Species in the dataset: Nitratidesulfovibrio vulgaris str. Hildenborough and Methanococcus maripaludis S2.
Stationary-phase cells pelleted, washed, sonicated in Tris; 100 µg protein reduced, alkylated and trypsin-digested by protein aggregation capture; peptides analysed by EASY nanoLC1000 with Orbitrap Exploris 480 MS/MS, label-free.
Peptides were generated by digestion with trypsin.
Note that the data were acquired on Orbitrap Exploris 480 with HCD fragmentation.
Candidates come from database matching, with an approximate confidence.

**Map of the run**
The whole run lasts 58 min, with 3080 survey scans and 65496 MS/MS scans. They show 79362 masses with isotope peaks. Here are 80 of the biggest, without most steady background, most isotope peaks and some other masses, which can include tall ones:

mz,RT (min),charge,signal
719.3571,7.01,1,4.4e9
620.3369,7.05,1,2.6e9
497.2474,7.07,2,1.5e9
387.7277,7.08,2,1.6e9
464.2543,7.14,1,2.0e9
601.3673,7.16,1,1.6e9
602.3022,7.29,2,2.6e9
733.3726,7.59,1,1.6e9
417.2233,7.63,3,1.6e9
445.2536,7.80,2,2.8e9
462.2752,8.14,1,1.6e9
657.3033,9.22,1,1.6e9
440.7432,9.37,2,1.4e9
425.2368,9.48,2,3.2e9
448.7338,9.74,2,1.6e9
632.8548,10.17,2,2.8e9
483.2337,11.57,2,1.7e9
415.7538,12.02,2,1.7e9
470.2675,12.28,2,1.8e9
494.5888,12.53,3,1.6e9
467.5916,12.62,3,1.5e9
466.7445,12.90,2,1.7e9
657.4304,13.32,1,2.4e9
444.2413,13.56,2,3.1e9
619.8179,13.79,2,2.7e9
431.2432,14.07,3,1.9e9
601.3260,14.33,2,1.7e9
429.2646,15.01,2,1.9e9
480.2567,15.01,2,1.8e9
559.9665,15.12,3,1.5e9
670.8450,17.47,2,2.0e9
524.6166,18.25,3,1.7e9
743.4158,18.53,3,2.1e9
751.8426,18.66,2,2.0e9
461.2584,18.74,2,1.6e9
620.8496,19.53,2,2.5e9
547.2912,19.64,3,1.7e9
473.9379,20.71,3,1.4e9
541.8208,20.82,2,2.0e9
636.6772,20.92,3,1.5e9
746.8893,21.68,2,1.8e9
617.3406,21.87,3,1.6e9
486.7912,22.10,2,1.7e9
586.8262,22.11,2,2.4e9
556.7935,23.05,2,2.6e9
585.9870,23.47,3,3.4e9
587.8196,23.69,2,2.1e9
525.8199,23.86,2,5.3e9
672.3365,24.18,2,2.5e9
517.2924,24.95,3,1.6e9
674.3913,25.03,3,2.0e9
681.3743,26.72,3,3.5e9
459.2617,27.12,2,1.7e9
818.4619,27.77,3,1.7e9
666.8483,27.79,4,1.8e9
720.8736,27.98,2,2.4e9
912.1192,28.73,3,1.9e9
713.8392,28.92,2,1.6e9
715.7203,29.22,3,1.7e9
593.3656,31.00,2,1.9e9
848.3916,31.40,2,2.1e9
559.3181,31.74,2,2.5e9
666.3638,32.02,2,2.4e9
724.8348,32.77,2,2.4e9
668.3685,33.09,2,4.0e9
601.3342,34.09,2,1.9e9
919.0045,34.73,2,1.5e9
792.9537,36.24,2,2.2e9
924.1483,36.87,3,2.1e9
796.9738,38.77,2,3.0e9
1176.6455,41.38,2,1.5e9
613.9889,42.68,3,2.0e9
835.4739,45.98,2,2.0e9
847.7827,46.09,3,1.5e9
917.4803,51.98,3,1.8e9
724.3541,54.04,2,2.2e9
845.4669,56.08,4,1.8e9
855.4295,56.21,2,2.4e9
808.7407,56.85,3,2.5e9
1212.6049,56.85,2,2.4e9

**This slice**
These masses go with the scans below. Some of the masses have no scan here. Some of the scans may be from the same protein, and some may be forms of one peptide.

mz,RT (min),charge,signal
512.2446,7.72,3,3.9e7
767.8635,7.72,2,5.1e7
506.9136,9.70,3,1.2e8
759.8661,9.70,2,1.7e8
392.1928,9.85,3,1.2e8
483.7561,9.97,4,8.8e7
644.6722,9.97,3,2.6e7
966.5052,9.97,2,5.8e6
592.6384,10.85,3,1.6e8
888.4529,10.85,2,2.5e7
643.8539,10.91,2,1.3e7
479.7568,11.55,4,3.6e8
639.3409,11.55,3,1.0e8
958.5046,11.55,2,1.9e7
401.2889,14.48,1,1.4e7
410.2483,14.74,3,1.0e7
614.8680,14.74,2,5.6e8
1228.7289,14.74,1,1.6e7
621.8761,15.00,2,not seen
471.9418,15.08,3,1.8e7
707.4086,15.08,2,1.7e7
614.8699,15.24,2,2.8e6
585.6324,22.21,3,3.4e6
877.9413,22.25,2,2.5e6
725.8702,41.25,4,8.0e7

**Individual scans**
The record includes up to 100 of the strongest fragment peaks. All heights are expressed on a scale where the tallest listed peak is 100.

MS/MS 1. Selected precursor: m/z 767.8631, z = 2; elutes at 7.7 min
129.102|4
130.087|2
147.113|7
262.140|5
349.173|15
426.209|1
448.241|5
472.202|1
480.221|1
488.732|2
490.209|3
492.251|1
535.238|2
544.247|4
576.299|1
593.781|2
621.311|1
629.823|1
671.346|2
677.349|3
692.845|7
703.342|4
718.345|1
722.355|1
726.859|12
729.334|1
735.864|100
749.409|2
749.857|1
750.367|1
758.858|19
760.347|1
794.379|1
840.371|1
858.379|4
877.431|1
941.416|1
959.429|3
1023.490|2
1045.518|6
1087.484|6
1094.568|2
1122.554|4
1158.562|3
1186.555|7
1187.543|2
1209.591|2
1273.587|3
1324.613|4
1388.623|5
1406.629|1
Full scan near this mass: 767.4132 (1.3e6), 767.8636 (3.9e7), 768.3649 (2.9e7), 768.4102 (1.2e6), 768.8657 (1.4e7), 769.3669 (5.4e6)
Top hit: EM(ox)GRPAAETQVSDK
Chance of being right: 99%
Protein: Small ribosomal subunit protein eS8 (rps8e, P61300)
Marked peaks: 147.113: y1; 262.140: y2; 349.173: y3; 448.241: y4; 576.299: y5; 677.349: y6; 877.431: y8; 1045.518: y10; 629.823: y12^2+; 703.342: y13^2+; 490.209: b4; 729.334: b7; 858.379: b8; 959.429: b9; 480.221: b9^2+; 1087.484: b10; 544.247: b10^2+; 1186.555: b11; 593.781: b11^2+; 1273.587: b12; 1388.623: b13; 129.102: y1-H2O; 130.087: y1-NH3; 621.311: y12-NH3^2+; 671.346: y13-CH4SO^2+; 426.209: b4-CH4SO; 472.202: b4-H2O; 794.379: b8-CH4SO; 840.371: b8-H2O; 941.416: b9-H2O; 1023.490: b10-CH4SO; 535.238: b10-H2O^2+; 1122.554: b11-CH4SO; 1209.591: b12-CH4SO; 1324.613: b13-CH4SO; 1158.562: a11; 735.864: precursor-CH4SO^2+; 758.858: precursor-H2O^2+

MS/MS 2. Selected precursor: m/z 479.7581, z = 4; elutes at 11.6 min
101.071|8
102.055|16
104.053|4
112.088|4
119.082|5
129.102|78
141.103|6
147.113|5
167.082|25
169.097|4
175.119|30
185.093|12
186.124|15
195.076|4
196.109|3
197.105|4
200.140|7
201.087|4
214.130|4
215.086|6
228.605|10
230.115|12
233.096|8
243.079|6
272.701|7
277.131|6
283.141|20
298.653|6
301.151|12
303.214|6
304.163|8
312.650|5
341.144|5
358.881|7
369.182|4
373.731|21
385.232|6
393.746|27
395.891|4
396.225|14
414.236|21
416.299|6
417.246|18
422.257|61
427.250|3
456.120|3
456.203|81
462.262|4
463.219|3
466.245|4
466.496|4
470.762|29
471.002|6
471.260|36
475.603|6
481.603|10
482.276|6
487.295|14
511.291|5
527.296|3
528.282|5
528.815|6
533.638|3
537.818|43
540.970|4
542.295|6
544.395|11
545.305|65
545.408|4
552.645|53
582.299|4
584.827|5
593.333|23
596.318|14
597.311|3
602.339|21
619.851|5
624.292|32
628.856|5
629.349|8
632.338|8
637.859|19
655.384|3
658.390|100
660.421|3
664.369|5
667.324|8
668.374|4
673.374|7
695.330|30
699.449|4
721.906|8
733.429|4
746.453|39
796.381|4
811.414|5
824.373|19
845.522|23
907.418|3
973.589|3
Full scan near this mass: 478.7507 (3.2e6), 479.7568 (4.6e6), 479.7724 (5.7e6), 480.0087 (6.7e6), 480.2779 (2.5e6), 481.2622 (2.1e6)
Top hit: EMGRPAAETQVSDKIKR
Chance of being right: 99%
Protein: Small ribosomal subunit protein eS8 (rps8e, P61300)
Marked peaks: 175.119: y1; 303.214: y2; 416.299: y3; 544.395: y4; 272.701: y4^2+; 746.453: y6; 373.731: y6^2+; 845.522: y7; 973.589: y8; 487.295: y8^2+; 537.818: y9^2+; 358.881: y9^3+; 602.339: y10^2+; 637.859: y11^2+; 673.374: y12^2+; 721.906: y13^2+; 481.603: y13^3+; 533.638: y14^3+; 552.645: y15^3+; 200.140: y3-NH3^2+; 528.815: y9-H2O^2+; 593.333: y10-H2O^2+; 628.856: y11-H2O^2+; 629.349: y11-NH3^2+; 664.369: y12-H2O^2+; 243.079: b2-H2O; 456.203: b4-H2O; 228.605: b4-H2O^2+; 277.131: b5-H2O^2+; 624.292: b6-H2O; 312.650: b6-H2O^2+; 695.330: b7-H2O; 824.373: b8-H2O; 463.219: b9-H2O^2+; 102.055: a1; 233.096: a2; 141.103: int PA-CO; 169.097: int PA; 201.087: int AE; 214.130: int GR; 230.115: int TQ; 101.071: imm(Q); 104.053: imm(M); 112.088: imm(R-NH3)

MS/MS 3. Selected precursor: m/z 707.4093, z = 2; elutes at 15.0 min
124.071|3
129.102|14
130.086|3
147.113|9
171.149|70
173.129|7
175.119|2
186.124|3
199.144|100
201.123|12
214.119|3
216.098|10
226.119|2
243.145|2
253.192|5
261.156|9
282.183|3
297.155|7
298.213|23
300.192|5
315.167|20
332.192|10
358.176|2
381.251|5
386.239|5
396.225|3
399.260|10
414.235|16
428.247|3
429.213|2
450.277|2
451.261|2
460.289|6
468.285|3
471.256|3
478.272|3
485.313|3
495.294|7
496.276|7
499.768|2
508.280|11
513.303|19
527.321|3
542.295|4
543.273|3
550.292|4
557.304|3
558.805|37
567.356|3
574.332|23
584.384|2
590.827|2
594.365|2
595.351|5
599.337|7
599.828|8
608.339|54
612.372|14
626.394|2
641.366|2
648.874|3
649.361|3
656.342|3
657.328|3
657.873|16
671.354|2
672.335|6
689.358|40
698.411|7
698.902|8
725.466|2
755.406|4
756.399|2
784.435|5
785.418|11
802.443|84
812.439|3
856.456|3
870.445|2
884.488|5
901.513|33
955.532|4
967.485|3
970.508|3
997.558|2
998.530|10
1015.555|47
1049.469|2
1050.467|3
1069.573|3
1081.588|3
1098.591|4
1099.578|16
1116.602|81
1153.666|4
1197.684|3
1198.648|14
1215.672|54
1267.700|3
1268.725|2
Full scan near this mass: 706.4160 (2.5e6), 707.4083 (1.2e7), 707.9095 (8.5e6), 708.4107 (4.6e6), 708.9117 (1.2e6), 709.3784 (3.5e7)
Top hit: VVVTNVIDNKANK
Chance of being right: 99%
Protein: Small ribosomal subunit protein eS8 (rps8e, P61300)
Marked peaks: 147.113: y1; 261.156: y2; 332.192: y3; 460.289: y4; 574.332: y5; 689.358: y6; 802.443: y7; 901.513: y8; 451.261: y8^2+; 1015.555: y9; 508.280: y9^2+; 1116.602: y10; 558.805: y10^2+; 1215.672: y11; 608.339: y11^2+; 657.873: y12^2+; 199.144: b2; 298.213: b3; 399.260: b4; 513.303: b5; 612.372: b6; 1153.666: b11; 1267.700: b12; 129.102: y1-H2O; 130.086: y1-NH3; 243.145: y2-H2O; 315.167: y3-NH3; 557.304: y5-NH3; 671.354: y6-H2O; 672.335: y6-NH3; 784.435: y7-H2O; 785.418: y7-NH3; 884.488: y8-NH3; 998.530: y9-NH3; 499.768: y9-NH3^2+; 1098.591: y10-H2O; 1099.578: y10-NH3; 550.292: y10-NH3^2+; 1198.648: y11-NH3; 599.337: y11-H2O^2+; 599.828: y11-NH3^2+; 648.874: y12-H2O^2+; 649.361: y12-NH3^2+; 381.251: b4-H2O; 495.294: b5-H2O; 496.276: b5-NH3; 594.365: b6-H2O; 595.351: b6-NH3; 171.149: a2; 173.129: int VT-CO; 186.124: int NV-CO; 201.123: int VT; 214.119: int NV; 216.098: int TN; 282.183: int VVT-H2O; 300.192: int VVT; 358.176: int DNK; 414.235: int VVTN; 429.213: int DNKA; 471.256: int IDNK

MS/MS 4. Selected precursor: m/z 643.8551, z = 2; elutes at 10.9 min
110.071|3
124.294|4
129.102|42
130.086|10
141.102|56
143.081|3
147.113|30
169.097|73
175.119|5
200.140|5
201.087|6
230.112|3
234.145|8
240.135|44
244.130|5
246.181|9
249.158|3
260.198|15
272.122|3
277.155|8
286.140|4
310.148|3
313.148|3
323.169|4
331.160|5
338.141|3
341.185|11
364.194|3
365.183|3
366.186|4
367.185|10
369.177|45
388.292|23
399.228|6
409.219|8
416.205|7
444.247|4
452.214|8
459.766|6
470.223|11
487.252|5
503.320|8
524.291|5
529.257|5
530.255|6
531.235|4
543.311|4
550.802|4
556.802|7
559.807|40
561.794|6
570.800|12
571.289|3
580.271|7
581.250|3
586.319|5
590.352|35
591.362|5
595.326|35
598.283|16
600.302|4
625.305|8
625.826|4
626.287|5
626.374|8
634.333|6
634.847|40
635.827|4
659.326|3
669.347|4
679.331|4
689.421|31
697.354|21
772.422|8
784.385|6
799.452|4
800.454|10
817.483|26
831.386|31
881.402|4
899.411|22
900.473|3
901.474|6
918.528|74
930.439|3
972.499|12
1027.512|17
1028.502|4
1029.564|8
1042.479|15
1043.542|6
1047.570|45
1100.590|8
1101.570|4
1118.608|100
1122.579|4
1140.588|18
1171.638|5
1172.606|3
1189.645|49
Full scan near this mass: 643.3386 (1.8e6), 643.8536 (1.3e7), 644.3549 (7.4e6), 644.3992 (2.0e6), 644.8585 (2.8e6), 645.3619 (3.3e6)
Top hit: PAAETQVSDKIK
Chance of being right: 99%
Protein: Small ribosomal subunit protein eS8 (rps8e, P61300)
Marked peaks: 147.113: y1; 260.198: y2; 388.292: y3; 503.320: y4; 590.352: y5; 689.421: y6; 817.483: y7; 918.528: y8; 459.766: y8^2+; 1047.570: y9; 524.291: y9^2+; 1118.608: y10; 559.807: y10^2+; 1189.645: y11; 595.326: y11^2+; 169.097: b2; 240.135: b3; 369.177: b4; 470.223: b5; 598.283: b6; 697.354: b7; 784.385: b8; 899.411: b9; 1027.512: b10; 1140.588: b11; 570.800: b11^2+; 129.102: y1-H2O; 130.086: y1-NH3; 800.454: y7-NH3; 1029.564: y9-H2O; 1100.590: y10-H2O; 1101.570: y10-NH3; 550.802: y10-H2O^2+; 1171.638: y11-H2O; 586.319: y11-H2O^2+; 452.214: b5-H2O; 580.271: b6-H2O; 881.402: b9-H2O; 1122.579: b11-H2O; 561.794: b11-H2O^2+; 141.102: a2; 341.185: a4; 634.847: precursor-H2O^2+; 143.081: int AA; 201.087: int AE; 230.112: int TQ; 244.130: int DK; 272.122: int AAE; 331.160: int SDK; 444.247: int SDKI

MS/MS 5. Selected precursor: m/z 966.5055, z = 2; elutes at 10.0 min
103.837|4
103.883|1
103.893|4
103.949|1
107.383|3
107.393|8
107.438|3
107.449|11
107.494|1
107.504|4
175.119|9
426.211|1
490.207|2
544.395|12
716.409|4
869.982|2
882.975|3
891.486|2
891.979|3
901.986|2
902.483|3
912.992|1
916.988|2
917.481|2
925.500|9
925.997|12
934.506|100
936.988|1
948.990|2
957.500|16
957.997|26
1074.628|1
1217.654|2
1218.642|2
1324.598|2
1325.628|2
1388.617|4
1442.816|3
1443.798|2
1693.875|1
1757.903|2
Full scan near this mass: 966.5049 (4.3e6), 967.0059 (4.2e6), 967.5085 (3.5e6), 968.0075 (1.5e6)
Against scan 1, the neutral mass is about 397.28 Da heavier. Shared peaks include that scan's b4 and b13. Moved by the same mass, divided by the ion's charge: that scan's y1 to 544.395 (y4 here), y6 to 1074.628 (y9 here), y10 to 1442.816 (y13 here), y13^2+ to 901.986 (y16^2+ here).
Top hit: EM(ox)GRPAAETQVSDKIKR
Chance of being right: 90%
Protein: Small ribosomal subunit protein eS8 (rps8e, P61300)
Marked peaks: 175.119: y1; 544.395: y4; 1074.628: y9; 1442.816: y13; 901.986: y16^2+; 490.207: b4; 1388.617: b13; 1757.903: b16; 869.982: y16-CH4SO^2+; 426.211: b4-CH4SO; 934.506: precursor-CH4SO^2+; 957.500: precursor-H2O^2+; 957.997: precursor-NH3^2+; 902.483: y16^2+ 13C

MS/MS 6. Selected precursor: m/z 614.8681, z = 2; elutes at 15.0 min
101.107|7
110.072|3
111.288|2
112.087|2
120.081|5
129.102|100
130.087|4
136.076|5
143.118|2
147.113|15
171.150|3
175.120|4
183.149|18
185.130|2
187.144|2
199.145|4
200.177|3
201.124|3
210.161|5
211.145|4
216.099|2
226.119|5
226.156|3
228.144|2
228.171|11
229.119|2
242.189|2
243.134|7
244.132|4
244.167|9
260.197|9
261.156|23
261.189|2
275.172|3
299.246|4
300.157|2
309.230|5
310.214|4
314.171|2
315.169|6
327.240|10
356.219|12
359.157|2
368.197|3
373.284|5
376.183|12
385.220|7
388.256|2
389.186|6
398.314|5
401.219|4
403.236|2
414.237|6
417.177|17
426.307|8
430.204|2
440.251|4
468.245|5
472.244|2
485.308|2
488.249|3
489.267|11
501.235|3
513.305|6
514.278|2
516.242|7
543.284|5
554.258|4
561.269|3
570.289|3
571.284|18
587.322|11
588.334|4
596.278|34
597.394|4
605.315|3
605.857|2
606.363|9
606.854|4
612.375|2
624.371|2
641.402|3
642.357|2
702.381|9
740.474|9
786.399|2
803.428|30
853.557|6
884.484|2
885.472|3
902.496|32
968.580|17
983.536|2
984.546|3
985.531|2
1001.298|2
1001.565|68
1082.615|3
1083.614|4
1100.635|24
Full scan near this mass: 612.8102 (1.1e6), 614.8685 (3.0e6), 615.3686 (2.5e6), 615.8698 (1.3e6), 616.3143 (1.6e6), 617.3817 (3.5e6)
Top hit: KVVVTNVIDNK
Chance of being right: 99%
Protein: Small ribosomal subunit protein eS8 (rps8e, P61300)
Marked peaks: 147.113: y1; 261.156: y2; 376.183: y3; 489.267: y4; 588.334: y5; 702.381: y6; 803.428: y7; 902.496: y8; 1001.565: y9; 1100.635: y10; 228.171: b2; 327.240: b3; 426.307: b4; 641.402: b6; 740.474: b7; 853.557: b8; 968.580: b9; 1082.615: b10; 129.102: y1-H2O; 130.087: y1-NH3; 244.132: y2-NH3; 359.157: y3-NH3; 472.244: y4-NH3; 786.399: y7-NH3; 884.484: y8-H2O; 885.472: y8-NH3; 984.546: y9-NH3; 1083.614: y10-NH3; 210.161: b2-H2O; 211.145: b2-NH3; 309.230: b3-H2O; 310.214: b3-NH3; 624.371: b6-NH3; 101.107: a1; 200.177: a2; 299.246: a3; 398.314: a4; 605.857: precursor-H2O^2+; 171.150: int VV-CO; 199.145: int VV; 201.124: int VT; 216.099: int TN; 229.119: int ID; 315.169: int VTN; 414.237: int VVTN

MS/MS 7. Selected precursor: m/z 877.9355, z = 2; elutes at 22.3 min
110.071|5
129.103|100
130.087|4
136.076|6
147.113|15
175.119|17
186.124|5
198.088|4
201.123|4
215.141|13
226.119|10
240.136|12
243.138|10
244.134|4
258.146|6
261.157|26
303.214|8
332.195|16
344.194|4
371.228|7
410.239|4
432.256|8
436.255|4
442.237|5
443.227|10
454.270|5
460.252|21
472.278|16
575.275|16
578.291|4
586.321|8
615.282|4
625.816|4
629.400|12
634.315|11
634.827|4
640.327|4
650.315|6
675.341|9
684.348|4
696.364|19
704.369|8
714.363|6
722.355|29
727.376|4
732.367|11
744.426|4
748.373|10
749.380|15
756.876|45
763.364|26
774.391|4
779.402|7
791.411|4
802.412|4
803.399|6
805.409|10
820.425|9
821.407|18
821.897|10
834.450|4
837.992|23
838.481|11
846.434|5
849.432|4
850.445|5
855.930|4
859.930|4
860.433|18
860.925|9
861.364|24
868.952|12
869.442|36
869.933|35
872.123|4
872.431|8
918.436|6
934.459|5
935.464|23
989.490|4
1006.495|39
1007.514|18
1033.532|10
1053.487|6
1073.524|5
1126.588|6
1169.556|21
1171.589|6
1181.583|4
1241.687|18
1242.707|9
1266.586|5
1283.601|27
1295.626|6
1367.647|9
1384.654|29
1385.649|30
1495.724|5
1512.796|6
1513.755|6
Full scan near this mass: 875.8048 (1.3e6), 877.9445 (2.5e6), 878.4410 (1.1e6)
Top hit: LEKTNYANVFDQANK
Chance of being right: 90%
Protein: Small ribosomal subunit protein eS8 (rps8e, P61300)
Marked peaks: 147.113: y1; 261.157: y2; 332.195: y3; 460.252: y4; 575.275: y5; 722.355: y6; 821.407: y7; 935.464: y8; 1006.495: y9; 1169.556: y10; 1283.601: y11; 1384.654: y12; 756.876: y13^2+; 243.138: b2; 371.228: b3; 472.278: b4; 586.321: b5; 749.380: b6; 820.425: b7; 934.459: b8; 1033.532: b9; 1295.626: b11; 129.103: y1-H2O; 130.087: y1-NH3; 244.134: y2-NH3; 443.227: y4-NH3; 918.436: y8-NH3; 1266.586: y11-NH3; 1367.647: y12-NH3; 1495.724: y13-NH3; 748.373: y13-NH3^2+; 454.270: b4-H2O; 732.367: b6-NH3; 802.412: b7-H2O; 803.399: b7-NH3; 215.141: a2; 869.442: precursor-NH3^2+; 240.136: int EK-H2O; 258.146: int EK; 344.194: int KTN; 136.076: imm(Y); 1385.649: y12 13C

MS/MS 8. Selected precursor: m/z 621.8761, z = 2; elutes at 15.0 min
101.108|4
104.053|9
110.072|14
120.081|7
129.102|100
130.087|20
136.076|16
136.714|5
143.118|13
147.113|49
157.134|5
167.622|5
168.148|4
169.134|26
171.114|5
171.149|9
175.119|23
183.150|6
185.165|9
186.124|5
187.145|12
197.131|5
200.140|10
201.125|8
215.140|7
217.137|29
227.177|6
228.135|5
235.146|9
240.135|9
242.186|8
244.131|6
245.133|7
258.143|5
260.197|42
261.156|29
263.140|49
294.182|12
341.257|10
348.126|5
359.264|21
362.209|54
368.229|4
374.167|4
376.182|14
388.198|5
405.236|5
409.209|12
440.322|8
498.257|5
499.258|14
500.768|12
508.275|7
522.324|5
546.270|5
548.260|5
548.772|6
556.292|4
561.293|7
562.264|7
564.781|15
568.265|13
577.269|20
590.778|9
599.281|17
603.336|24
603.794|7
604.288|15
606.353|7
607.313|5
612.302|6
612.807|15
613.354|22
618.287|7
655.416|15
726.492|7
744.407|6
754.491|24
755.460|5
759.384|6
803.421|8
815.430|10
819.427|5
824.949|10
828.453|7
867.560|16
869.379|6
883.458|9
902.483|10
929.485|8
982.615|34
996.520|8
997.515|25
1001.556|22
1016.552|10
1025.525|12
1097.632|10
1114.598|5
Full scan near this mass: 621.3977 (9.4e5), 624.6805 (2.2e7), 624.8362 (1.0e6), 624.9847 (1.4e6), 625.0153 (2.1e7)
Compared with scan 6, the neutral mass is about 14.02 Da heavier. Recurring here: scan 6's y1, y2, y3, y7, y8 and y9. Shifted by that mass: that scan's b2 to 242.186, b3 to 341.257, b4 to 440.322, b6 to 655.416, b7 to 754.491.
Top hit: K(me)VVVTNVIDNK
Chance of being right: 90%
Protein: Small ribosomal subunit protein eS8 (rps8e, P61300)
Marked peaks: 147.113: y1; 261.156: y2; 376.182: y3; 803.421: y7; 902.483: y8; 1001.556: y9; 242.186: b2; 341.257: b3; 440.322: b4; 655.416: b6; 754.491: b7; 867.560: b8; 129.102: y1-H2O; 130.087: y1-NH3; 244.131: y2-NH3; 726.492: a7; 613.354: precursor-NH3^2+; 101.108: imm(K)

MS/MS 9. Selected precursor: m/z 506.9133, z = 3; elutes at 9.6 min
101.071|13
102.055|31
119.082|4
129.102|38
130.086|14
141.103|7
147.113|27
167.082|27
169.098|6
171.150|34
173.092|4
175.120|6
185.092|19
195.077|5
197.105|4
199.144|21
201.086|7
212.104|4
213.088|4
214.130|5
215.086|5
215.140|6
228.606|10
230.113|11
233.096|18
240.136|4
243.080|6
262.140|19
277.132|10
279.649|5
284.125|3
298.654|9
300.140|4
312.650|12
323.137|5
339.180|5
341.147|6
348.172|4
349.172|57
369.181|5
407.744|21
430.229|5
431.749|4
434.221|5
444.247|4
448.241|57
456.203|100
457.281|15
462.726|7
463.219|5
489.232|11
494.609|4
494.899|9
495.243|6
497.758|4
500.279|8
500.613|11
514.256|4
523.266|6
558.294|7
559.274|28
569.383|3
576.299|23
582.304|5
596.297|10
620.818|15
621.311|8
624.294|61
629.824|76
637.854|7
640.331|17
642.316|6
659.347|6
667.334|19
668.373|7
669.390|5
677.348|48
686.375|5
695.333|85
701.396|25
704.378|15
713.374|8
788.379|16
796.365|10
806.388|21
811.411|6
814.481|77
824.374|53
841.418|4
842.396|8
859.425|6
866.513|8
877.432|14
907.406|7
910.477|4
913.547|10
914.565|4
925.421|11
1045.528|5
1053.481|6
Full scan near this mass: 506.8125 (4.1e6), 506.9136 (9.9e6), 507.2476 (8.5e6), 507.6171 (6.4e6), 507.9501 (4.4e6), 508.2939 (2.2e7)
Compared with scan 1, this peptide measures about 15.99 Da lighter. Recurring here: that scan's y2, y3, y4, y5, y6, y8, y10 and y12^2+. Moved by the same mass, divided by the ion's charge: scan 1's b8 to 842.396, y13^2+ to 695.333.
Top hit: EMGRPAAETQVSDK
Chance of being right: 99%
Protein: Small ribosomal subunit protein eS8 (rps8e, P61300)
Marked peaks: 147.113: y1; 262.140: y2; 349.172: y3; 448.241: y4; 576.299: y5; 677.348: y6; 339.180: y6^2+; 806.388: y7; 877.432: y8; 1045.528: y10; 523.266: y10^2+; 629.824: y12^2+; 695.333: y13^2+; 842.396: b8; 129.102: y1-H2O; 130.086: y1-NH3; 430.229: y4-H2O; 558.294: y5-H2O; 559.274: y5-NH3; 279.649: y5-H2O^2+; 659.347: y6-H2O; 788.379: y7-H2O; 859.425: y8-H2O; 514.256: y10-H2O^2+; 620.818: y12-H2O^2+; 621.311: y12-NH3^2+; 243.080: b2-H2O; 456.203: b4-H2O; 228.606: b4-H2O^2+; 277.132: b5-H2O^2+; 624.294: b6-H2O; 312.650: b6-H2O^2+; 348.172: b7-H2O^2+; 824.374: b8-H2O; 925.421: b9-H2O; 463.219: b9-H2O^2+; 1053.481: b10-H2O; 102.055: a1; 233.096: a2; 141.103: int PA-CO; 169.098: int PA; 173.092: int AE-CO; 201.086: int AE; 212.104: int TQ-H2O; 214.130: int GR; 230.113: int TQ; 240.136: int PAA; 369.181: int PAAE; 101.071: imm(Q)

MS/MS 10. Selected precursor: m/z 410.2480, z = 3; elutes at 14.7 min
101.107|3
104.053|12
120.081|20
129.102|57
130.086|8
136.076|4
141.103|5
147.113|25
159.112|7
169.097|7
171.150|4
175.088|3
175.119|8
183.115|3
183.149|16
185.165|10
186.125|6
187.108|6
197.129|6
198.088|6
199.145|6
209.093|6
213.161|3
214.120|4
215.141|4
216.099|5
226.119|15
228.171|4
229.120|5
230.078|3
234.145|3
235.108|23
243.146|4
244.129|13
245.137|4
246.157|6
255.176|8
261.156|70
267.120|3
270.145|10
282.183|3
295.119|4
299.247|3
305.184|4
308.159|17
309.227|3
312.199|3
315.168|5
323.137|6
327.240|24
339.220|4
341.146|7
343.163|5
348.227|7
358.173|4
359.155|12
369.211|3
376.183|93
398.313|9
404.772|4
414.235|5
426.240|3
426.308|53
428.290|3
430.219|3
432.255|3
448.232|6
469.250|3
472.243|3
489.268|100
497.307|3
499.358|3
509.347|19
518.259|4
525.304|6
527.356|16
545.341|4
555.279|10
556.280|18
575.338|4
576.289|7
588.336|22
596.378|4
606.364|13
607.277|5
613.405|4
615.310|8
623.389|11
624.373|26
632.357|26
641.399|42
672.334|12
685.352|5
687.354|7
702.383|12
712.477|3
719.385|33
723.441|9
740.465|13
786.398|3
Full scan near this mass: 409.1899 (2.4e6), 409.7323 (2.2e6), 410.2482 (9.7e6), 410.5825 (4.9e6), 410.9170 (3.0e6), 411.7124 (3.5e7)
The same neutral mass as scan 6, in a different charge state and at about the same time. The peaks in common include that scan's b6, b7, y1, y2, y3, y4, y5 and y6.
Top hit: KVVVTNVIDNK
Chance of being right: 99%
Protein: Small ribosomal subunit protein eS8 (rps8e, P61300)
Marked peaks: 147.113: y1; 261.156: y2; 376.183: y3; 489.268: y4; 245.137: y4^2+; 588.336: y5; 702.383: y6; 228.171: b2; 327.240: b3; 426.308: b4; 527.356: b5; 641.399: b6; 740.465: b7; 129.102: y1-H2O; 130.086: y1-NH3; 243.146: y2-H2O; 244.129: y2-NH3; 358.173: y3-H2O; 359.155: y3-NH3; 472.243: y4-NH3; 685.352: y6-NH3; 786.398: y7-NH3; 309.227: b3-H2O; 509.347: b5-H2O; 255.176: b5-H2O^2+; 623.389: b6-H2O; 624.373: b6-NH3; 312.199: b6-H2O^2+; 723.441: b7-NH3; 101.107: a1; 299.247: a3; 398.313: a4; 499.358: a5; 613.405: a6; 712.477: a7; 171.150: int VV-CO; 185.165: int VI-CO; 186.125: int NV-CO; 198.088: int TN-H2O; 199.145: int VV; 213.161: int VI; 214.120: int NV; 216.099: int TN; 229.120: int ID; 230.078: int DN; 315.168: int VTN; 343.163: int IDN; 414.235: int VVTN

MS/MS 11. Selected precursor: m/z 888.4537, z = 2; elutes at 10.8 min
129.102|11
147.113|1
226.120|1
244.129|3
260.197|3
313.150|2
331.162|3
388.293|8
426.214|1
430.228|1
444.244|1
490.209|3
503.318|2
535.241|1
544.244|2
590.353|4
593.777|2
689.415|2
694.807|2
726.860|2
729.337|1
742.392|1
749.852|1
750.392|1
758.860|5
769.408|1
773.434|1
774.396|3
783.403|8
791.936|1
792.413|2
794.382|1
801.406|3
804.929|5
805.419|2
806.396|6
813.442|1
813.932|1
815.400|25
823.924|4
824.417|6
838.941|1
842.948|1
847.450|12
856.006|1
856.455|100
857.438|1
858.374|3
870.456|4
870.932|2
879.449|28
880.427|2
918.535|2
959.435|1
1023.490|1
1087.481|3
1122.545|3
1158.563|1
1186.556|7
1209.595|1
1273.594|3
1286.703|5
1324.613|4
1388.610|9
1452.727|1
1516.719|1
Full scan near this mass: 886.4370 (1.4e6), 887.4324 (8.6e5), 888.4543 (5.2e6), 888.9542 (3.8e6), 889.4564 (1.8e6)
Relative to scan 5, the neutral mass is about 156.10 Da lighter. Recurring here: scan 5's b4 and b13. Moved by the same mass, divided by the ion's charge: that scan's y4 to 388.293 (y3 here), y9 to 918.535 (y8 here), y13 to 1286.703 (y12 here), y16^2+ to 823.924 (y15^2+ here).
Top hit: EM(ox)GRPAAETQVSDKIK
Chance of being right: 99%
Protein: Small ribosomal subunit protein eS8 (rps8e, P61300)
Marked peaks: 147.113: y1; 260.197: y2; 388.293: y3; 503.318: y4; 590.353: y5; 689.415: y6; 918.535: y8; 1286.703: y12; 823.924: y15^2+; 490.209: b4; 729.337: b7; 858.374: b8; 959.435: b9; 1087.481: b10; 544.244: b10^2+; 1186.556: b11; 593.777: b11^2+; 1273.594: b12; 1388.610: b13; 694.807: b13^2+; 1516.719: b14; 758.860: b14^2+; 815.400: b15^2+; 129.102: y1-H2O; 791.936: y15-CH4SO^2+; 426.214: b4-CH4SO; 794.382: b8-CH4SO; 1023.490: b10-CH4SO; 535.241: b10-H2O^2+; 1209.595: b12-CH4SO; 1324.613: b13-CH4SO; 749.852: b14-H2O^2+; 806.396: b15-H2O^2+; 1158.563: a11; 856.455: precursor-CH4SO^2+; 879.449: precursor-H2O^2+; 244.129: int DK; 313.150: int SDK-H2O; 331.162: int SDK; 430.228: int VSDK; 444.244: int SDKI

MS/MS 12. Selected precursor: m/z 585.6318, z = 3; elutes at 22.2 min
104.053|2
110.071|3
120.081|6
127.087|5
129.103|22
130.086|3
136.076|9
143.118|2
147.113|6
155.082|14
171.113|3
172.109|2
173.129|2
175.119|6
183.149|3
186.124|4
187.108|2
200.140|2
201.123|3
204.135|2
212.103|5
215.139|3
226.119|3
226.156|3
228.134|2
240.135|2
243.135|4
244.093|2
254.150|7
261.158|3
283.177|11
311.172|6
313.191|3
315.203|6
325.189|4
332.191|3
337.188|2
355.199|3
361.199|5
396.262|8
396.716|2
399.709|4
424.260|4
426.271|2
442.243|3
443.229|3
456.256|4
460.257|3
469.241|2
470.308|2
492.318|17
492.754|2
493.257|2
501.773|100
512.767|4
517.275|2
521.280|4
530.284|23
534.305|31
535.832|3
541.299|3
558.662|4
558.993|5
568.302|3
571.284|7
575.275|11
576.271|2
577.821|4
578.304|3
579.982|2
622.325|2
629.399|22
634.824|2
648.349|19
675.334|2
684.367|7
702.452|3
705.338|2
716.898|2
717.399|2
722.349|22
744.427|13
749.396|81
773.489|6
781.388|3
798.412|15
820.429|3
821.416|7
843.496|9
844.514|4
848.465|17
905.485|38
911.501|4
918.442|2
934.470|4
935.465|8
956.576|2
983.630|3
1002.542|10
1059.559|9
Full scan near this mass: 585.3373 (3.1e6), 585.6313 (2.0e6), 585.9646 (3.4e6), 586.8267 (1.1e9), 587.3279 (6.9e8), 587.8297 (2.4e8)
Same neutral mass as scan 7, at another charge and at about the same time. Recurring here: scan 7's y1, y2, y3, y4, y5, y6, y7 and y8.
Top hit: LEKTNYANVFDQANK
Chance of being right: 99%
Protein: Small ribosomal subunit protein eS8 (rps8e, P61300)
Marked peaks: 147.113: y1; 261.158: y2; 332.191: y3; 460.257: y4; 575.275: y5; 722.349: y6; 821.416: y7; 935.465: y8; 243.135: b2; 749.396: b6; 820.429: b7; 934.470: b8; 517.275: b9^2+; 129.103: y1-H2O; 130.086: y1-NH3; 442.243: y4-H2O; 443.229: y4-NH3; 705.338: y6-NH3; 918.442: y8-NH3; 576.271: y10-H2O^2+; 228.134: b4-NH3^2+; 568.302: b5-H2O; 215.139: a2; 120.081: imm(F); 136.076: imm(Y)
Probably mixed in: NKNVDINIVDPSKIGK (3+, m/z 585.34): 204.135: y2; 571.284: b5; 629.399: y6; 744.427: y7; 798.412: b7; 843.496: y8; 911.501: b8

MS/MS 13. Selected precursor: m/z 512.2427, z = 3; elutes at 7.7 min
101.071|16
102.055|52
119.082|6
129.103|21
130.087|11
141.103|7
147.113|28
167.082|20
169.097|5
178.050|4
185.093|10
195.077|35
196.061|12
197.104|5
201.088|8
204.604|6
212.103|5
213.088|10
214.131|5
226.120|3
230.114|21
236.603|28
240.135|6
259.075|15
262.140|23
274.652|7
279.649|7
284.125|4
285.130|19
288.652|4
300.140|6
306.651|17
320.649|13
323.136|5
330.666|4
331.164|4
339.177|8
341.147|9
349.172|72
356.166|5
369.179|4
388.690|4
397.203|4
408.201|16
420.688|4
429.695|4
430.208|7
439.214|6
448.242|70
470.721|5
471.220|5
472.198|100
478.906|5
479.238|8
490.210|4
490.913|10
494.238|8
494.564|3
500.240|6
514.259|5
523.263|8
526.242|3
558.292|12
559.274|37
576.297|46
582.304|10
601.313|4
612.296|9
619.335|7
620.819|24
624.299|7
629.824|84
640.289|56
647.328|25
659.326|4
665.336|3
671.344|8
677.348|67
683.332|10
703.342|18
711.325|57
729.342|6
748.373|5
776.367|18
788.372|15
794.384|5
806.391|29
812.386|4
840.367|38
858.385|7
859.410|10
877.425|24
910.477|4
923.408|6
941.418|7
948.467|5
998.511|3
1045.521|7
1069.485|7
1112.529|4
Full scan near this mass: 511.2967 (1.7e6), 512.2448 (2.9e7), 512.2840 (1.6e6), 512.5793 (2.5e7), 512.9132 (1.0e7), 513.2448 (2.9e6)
Same neutral mass as scan 1, in a different charge state and at about the same time. The peaks in common include scan 1's y3, y4, y5, y6, y8, y10, y12^2+ and y13^2+.
Top hit: EM(ox)GRPAAETQVSDK
Chance of being right: 90%
Protein: Small ribosomal subunit protein eS8 (rps8e, P61300)
Marked peaks: 147.113: y1; 262.140: y2; 349.172: y3; 448.242: y4; 576.297: y5; 288.652: y5^2+; 677.348: y6; 339.177: y6^2+; 806.391: y7; 877.425: y8; 439.214: y8^2+; 948.467: y9; 1045.521: y10; 523.263: y10^2+; 601.313: y11^2+; 629.824: y12^2+; 703.342: y13^2+; 490.210: b4; 729.342: b7; 858.385: b8; 429.695: b8^2+; 129.103: y1-H2O; 130.087: y1-NH3; 331.164: y3-H2O; 558.292: y5-H2O; 559.274: y5-NH3; 279.649: y5-H2O^2+; 330.666: y6-NH3^2+; 788.372: y7-H2O; 859.410: y8-H2O; 430.208: y8-H2O^2+; 514.259: y10-H2O^2+; 620.819: y12-H2O^2+; 671.344: y13-CH4SO^2+; 213.088: b2-CH4SO; 259.075: b2-H2O; 472.198: b4-H2O; 236.603: b4-H2O^2+; 285.130: b5-H2O^2+; 640.289: b6-H2O; 320.649: b6-H2O^2+; 665.336: b7-CH4SO; 711.325: b7-H2O; 356.166: b7-H2O^2+; 794.384: b8-CH4SO; 840.367: b8-H2O; 420.688: b8-H2O^2+; 941.418: b9-H2O; 1069.485: b10-H2O; 102.055: a1; 490.913: precursor-CH4SO^3+; 141.103: int PA-CO; 169.097: int PA; 201.088: int AE; 212.103: int TQ-H2O; 214.131: int GR; 230.114: int TQ; 240.135: int PAA; 369.179: int PAAE; 101.071: imm(Q)

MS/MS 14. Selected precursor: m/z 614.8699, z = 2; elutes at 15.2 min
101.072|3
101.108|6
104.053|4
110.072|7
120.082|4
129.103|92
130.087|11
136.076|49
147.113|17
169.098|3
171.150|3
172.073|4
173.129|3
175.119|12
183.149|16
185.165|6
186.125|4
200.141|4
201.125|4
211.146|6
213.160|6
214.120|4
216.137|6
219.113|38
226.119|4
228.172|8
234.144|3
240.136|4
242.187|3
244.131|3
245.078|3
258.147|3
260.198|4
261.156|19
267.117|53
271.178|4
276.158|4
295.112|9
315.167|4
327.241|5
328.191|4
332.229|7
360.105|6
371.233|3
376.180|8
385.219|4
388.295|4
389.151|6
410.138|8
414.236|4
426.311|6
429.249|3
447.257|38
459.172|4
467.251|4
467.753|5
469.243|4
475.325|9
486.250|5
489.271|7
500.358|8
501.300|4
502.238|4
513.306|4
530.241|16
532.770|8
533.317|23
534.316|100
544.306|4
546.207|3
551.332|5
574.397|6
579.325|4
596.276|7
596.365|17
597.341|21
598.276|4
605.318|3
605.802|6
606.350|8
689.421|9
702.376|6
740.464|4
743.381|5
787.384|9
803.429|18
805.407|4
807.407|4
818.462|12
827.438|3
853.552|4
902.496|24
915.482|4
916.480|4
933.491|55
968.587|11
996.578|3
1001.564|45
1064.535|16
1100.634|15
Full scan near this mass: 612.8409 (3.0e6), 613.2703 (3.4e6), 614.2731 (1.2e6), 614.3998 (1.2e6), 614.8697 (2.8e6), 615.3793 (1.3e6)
The same neutral mass as scan 10, in a different charge state. Shared peaks include that scan's b3, b4, b7, y1, y2, y3, y4 and y6.
Top hit: KVVVTNVIDNK
Chance of being right: 99%
Protein: Small ribosomal subunit protein eS8 (rps8e, P61300)
Marked peaks: 147.113: y1; 261.156: y2; 376.180: y3; 489.271: y4; 702.376: y6; 803.429: y7; 902.496: y8; 1001.564: y9; 1100.634: y10; 228.172: b2; 327.241: b3; 426.311: b4; 740.464: b7; 853.552: b8; 968.587: b9; 129.103: y1-H2O; 130.087: y1-NH3; 244.131: y2-NH3; 211.146: b2-NH3; 101.108: a1; 606.350: precursor-NH3^2+; 315.167: int VTN; 414.236: int VVTN
Probably mixed in: YMDEDVSKIK (2+, m/z 614.30): 260.198: y2; 295.112: b2; 388.295: y3; 410.138: b3; 475.325: y4; 574.397: y5; 689.421: y6; 818.462: y7; 933.491: y8; 1064.535: y9

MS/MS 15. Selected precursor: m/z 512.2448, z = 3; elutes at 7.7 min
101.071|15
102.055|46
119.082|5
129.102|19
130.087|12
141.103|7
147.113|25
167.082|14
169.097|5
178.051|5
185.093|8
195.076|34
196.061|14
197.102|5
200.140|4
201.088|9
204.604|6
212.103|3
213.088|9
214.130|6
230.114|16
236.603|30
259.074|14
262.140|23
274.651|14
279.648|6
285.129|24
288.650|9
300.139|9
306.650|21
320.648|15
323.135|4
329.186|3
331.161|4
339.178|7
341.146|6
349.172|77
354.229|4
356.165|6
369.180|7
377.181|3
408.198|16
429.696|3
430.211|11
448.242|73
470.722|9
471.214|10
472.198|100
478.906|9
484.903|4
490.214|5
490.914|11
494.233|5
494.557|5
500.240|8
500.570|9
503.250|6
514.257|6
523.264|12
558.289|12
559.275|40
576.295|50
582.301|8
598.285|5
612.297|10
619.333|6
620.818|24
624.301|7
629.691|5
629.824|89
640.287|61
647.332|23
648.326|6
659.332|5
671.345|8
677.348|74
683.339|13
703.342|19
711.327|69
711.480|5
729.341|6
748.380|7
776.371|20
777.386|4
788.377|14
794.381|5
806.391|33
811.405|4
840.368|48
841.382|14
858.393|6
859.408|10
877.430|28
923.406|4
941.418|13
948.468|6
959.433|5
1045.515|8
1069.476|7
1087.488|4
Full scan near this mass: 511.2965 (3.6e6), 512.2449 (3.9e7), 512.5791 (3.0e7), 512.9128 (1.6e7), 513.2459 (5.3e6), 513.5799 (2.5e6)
Same neutral mass as scan 1, in a different charge state and at about the same time. The peaks in common include that scan's y3, y4, y5, y6, y8, y10, y12^2+ and y13^2+.
Top hit: EM(ox)GRPAAETQVSDK
Chance of being right: 99%
Protein: Small ribosomal subunit protein eS8 (rps8e, P61300)
Marked peaks: 147.113: y1; 262.140: y2; 349.172: y3; 448.242: y4; 576.295: y5; 288.650: y5^2+; 677.348: y6; 339.178: y6^2+; 806.391: y7; 877.430: y8; 948.468: y9; 1045.515: y10; 523.264: y10^2+; 629.824: y12^2+; 703.342: y13^2+; 490.214: b4; 729.341: b7; 858.393: b8; 429.696: b8^2+; 959.433: b9; 1087.488: b10; 129.102: y1-H2O; 130.087: y1-NH3; 331.161: y3-H2O; 558.289: y5-H2O; 559.275: y5-NH3; 279.648: y5-H2O^2+; 659.332: y6-H2O; 788.377: y7-H2O; 859.408: y8-H2O; 430.211: y8-H2O^2+; 514.257: y10-H2O^2+; 620.818: y12-H2O^2+; 671.345: y13-CH4SO^2+; 213.088: b2-CH4SO; 259.074: b2-H2O; 472.198: b4-H2O; 236.603: b4-H2O^2+; 285.129: b5-H2O^2+; 640.287: b6-H2O; 320.648: b6-H2O^2+; 711.327: b7-H2O; 356.165: b7-H2O^2+; 794.381: b8-CH4SO; 840.368: b8-H2O; 941.418: b9-H2O; 471.214: b9-H2O^2+; 1069.476: b10-H2O; 102.055: a1; 490.914: precursor-CH4SO^3+; 141.103: int PA-CO; 169.097: int PA; 201.088: int AE; 212.103: int TQ-H2O; 214.130: int GR; 230.114: int TQ; 329.186: int TQV; 369.180: int PAAE; 598.285: int PAAETQ; 101.071: imm(Q)

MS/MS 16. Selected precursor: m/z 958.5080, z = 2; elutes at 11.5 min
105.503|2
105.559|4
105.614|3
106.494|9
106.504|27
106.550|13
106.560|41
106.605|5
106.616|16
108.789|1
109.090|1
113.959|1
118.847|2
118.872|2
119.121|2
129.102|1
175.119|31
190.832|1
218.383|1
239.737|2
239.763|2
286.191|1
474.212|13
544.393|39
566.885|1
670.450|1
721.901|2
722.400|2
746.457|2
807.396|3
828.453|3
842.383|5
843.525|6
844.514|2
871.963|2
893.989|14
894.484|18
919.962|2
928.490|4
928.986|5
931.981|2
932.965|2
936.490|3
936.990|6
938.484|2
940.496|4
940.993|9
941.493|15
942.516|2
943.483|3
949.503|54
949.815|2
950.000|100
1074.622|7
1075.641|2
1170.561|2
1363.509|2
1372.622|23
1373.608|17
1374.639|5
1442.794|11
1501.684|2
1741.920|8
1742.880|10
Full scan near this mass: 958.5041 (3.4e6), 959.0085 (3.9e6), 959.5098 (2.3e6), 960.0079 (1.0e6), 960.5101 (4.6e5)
Same neutral mass as scan 2, in a different charge state and at about the same time. The peaks in common include scan 2's y1, y4, y6 and y13^2+.
Top hit: EMGRPAAETQVSDKIKR
Chance of being right: 99%
Protein: Small ribosomal subunit protein eS8 (rps8e, P61300)
Marked peaks: 175.119: y1; 544.393: y4; 746.457: y6; 1074.622: y9; 1442.794: y13; 721.901: y13^2+; 828.453: y15^2+; 893.989: y16^2+; 474.212: b4; 842.383: b8; 1170.561: b11; 1372.622: b13; 807.396: b15^2+; 1741.920: b16; 286.191: y2-NH3; 949.503: precursor-H2O^2+; 950.000: precursor-NH3^2+; 722.400: y13^2+ 13C; 894.484: y16^2+ 13C

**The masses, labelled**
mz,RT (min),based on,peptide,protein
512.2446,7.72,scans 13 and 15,EM(ox)GRPAAETQVSDK,rps8e
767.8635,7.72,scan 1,EM(ox)GRPAAETQVSDK,rps8e
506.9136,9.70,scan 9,EMGRPAAETQVSDK,rps8e
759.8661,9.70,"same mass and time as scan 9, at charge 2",EMGRPAAETQVSDK,rps8e
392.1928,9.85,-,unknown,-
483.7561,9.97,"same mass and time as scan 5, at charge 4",EM(ox)GRPAAETQVSDKIKR,rps8e
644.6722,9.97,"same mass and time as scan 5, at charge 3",EM(ox)GRPAAETQVSDKIKR,rps8e
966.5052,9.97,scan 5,EM(ox)GRPAAETQVSDKIKR,rps8e
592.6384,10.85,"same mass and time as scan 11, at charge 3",EM(ox)GRPAAETQVSDKIK,rps8e
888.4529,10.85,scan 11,EM(ox)GRPAAETQVSDKIK,rps8e
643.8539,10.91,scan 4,PAAETQVSDKIK,rps8e
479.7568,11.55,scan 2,EMGRPAAETQVSDKIKR,rps8e
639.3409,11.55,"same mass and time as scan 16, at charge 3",EMGRPAAETQVSDKIKR,rps8e
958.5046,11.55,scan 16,EMGRPAAETQVSDKIKR,rps8e
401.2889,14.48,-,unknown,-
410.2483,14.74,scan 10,KVVVTNVIDNK,rps8e
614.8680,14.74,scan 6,KVVVTNVIDNK,rps8e
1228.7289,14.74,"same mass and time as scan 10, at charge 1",KVVVTNVIDNK,rps8e
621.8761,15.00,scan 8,K(me)VVVTNVIDNK,rps8e
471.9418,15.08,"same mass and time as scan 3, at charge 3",VVVTNVIDNKANK,rps8e
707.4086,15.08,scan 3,VVVTNVIDNKANK,rps8e
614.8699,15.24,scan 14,KVVVTNVIDNK,rps8e
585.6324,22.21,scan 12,LEKTNYANVFDQANK,rps8e
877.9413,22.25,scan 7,LEKTNYANVFDQANK,rps8e
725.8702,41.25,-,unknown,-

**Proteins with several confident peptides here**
- Scans 1, 2, 3, 4, 5, 6, 7, 8, 9, 10, 11, 12, 13, 14, 15 and 16: 7 peptides of Small ribosomal subunit protein eS8 (rps8e, P61300). These scans cover residues 27-43, 57-71 and 75-88 of its 128 residues.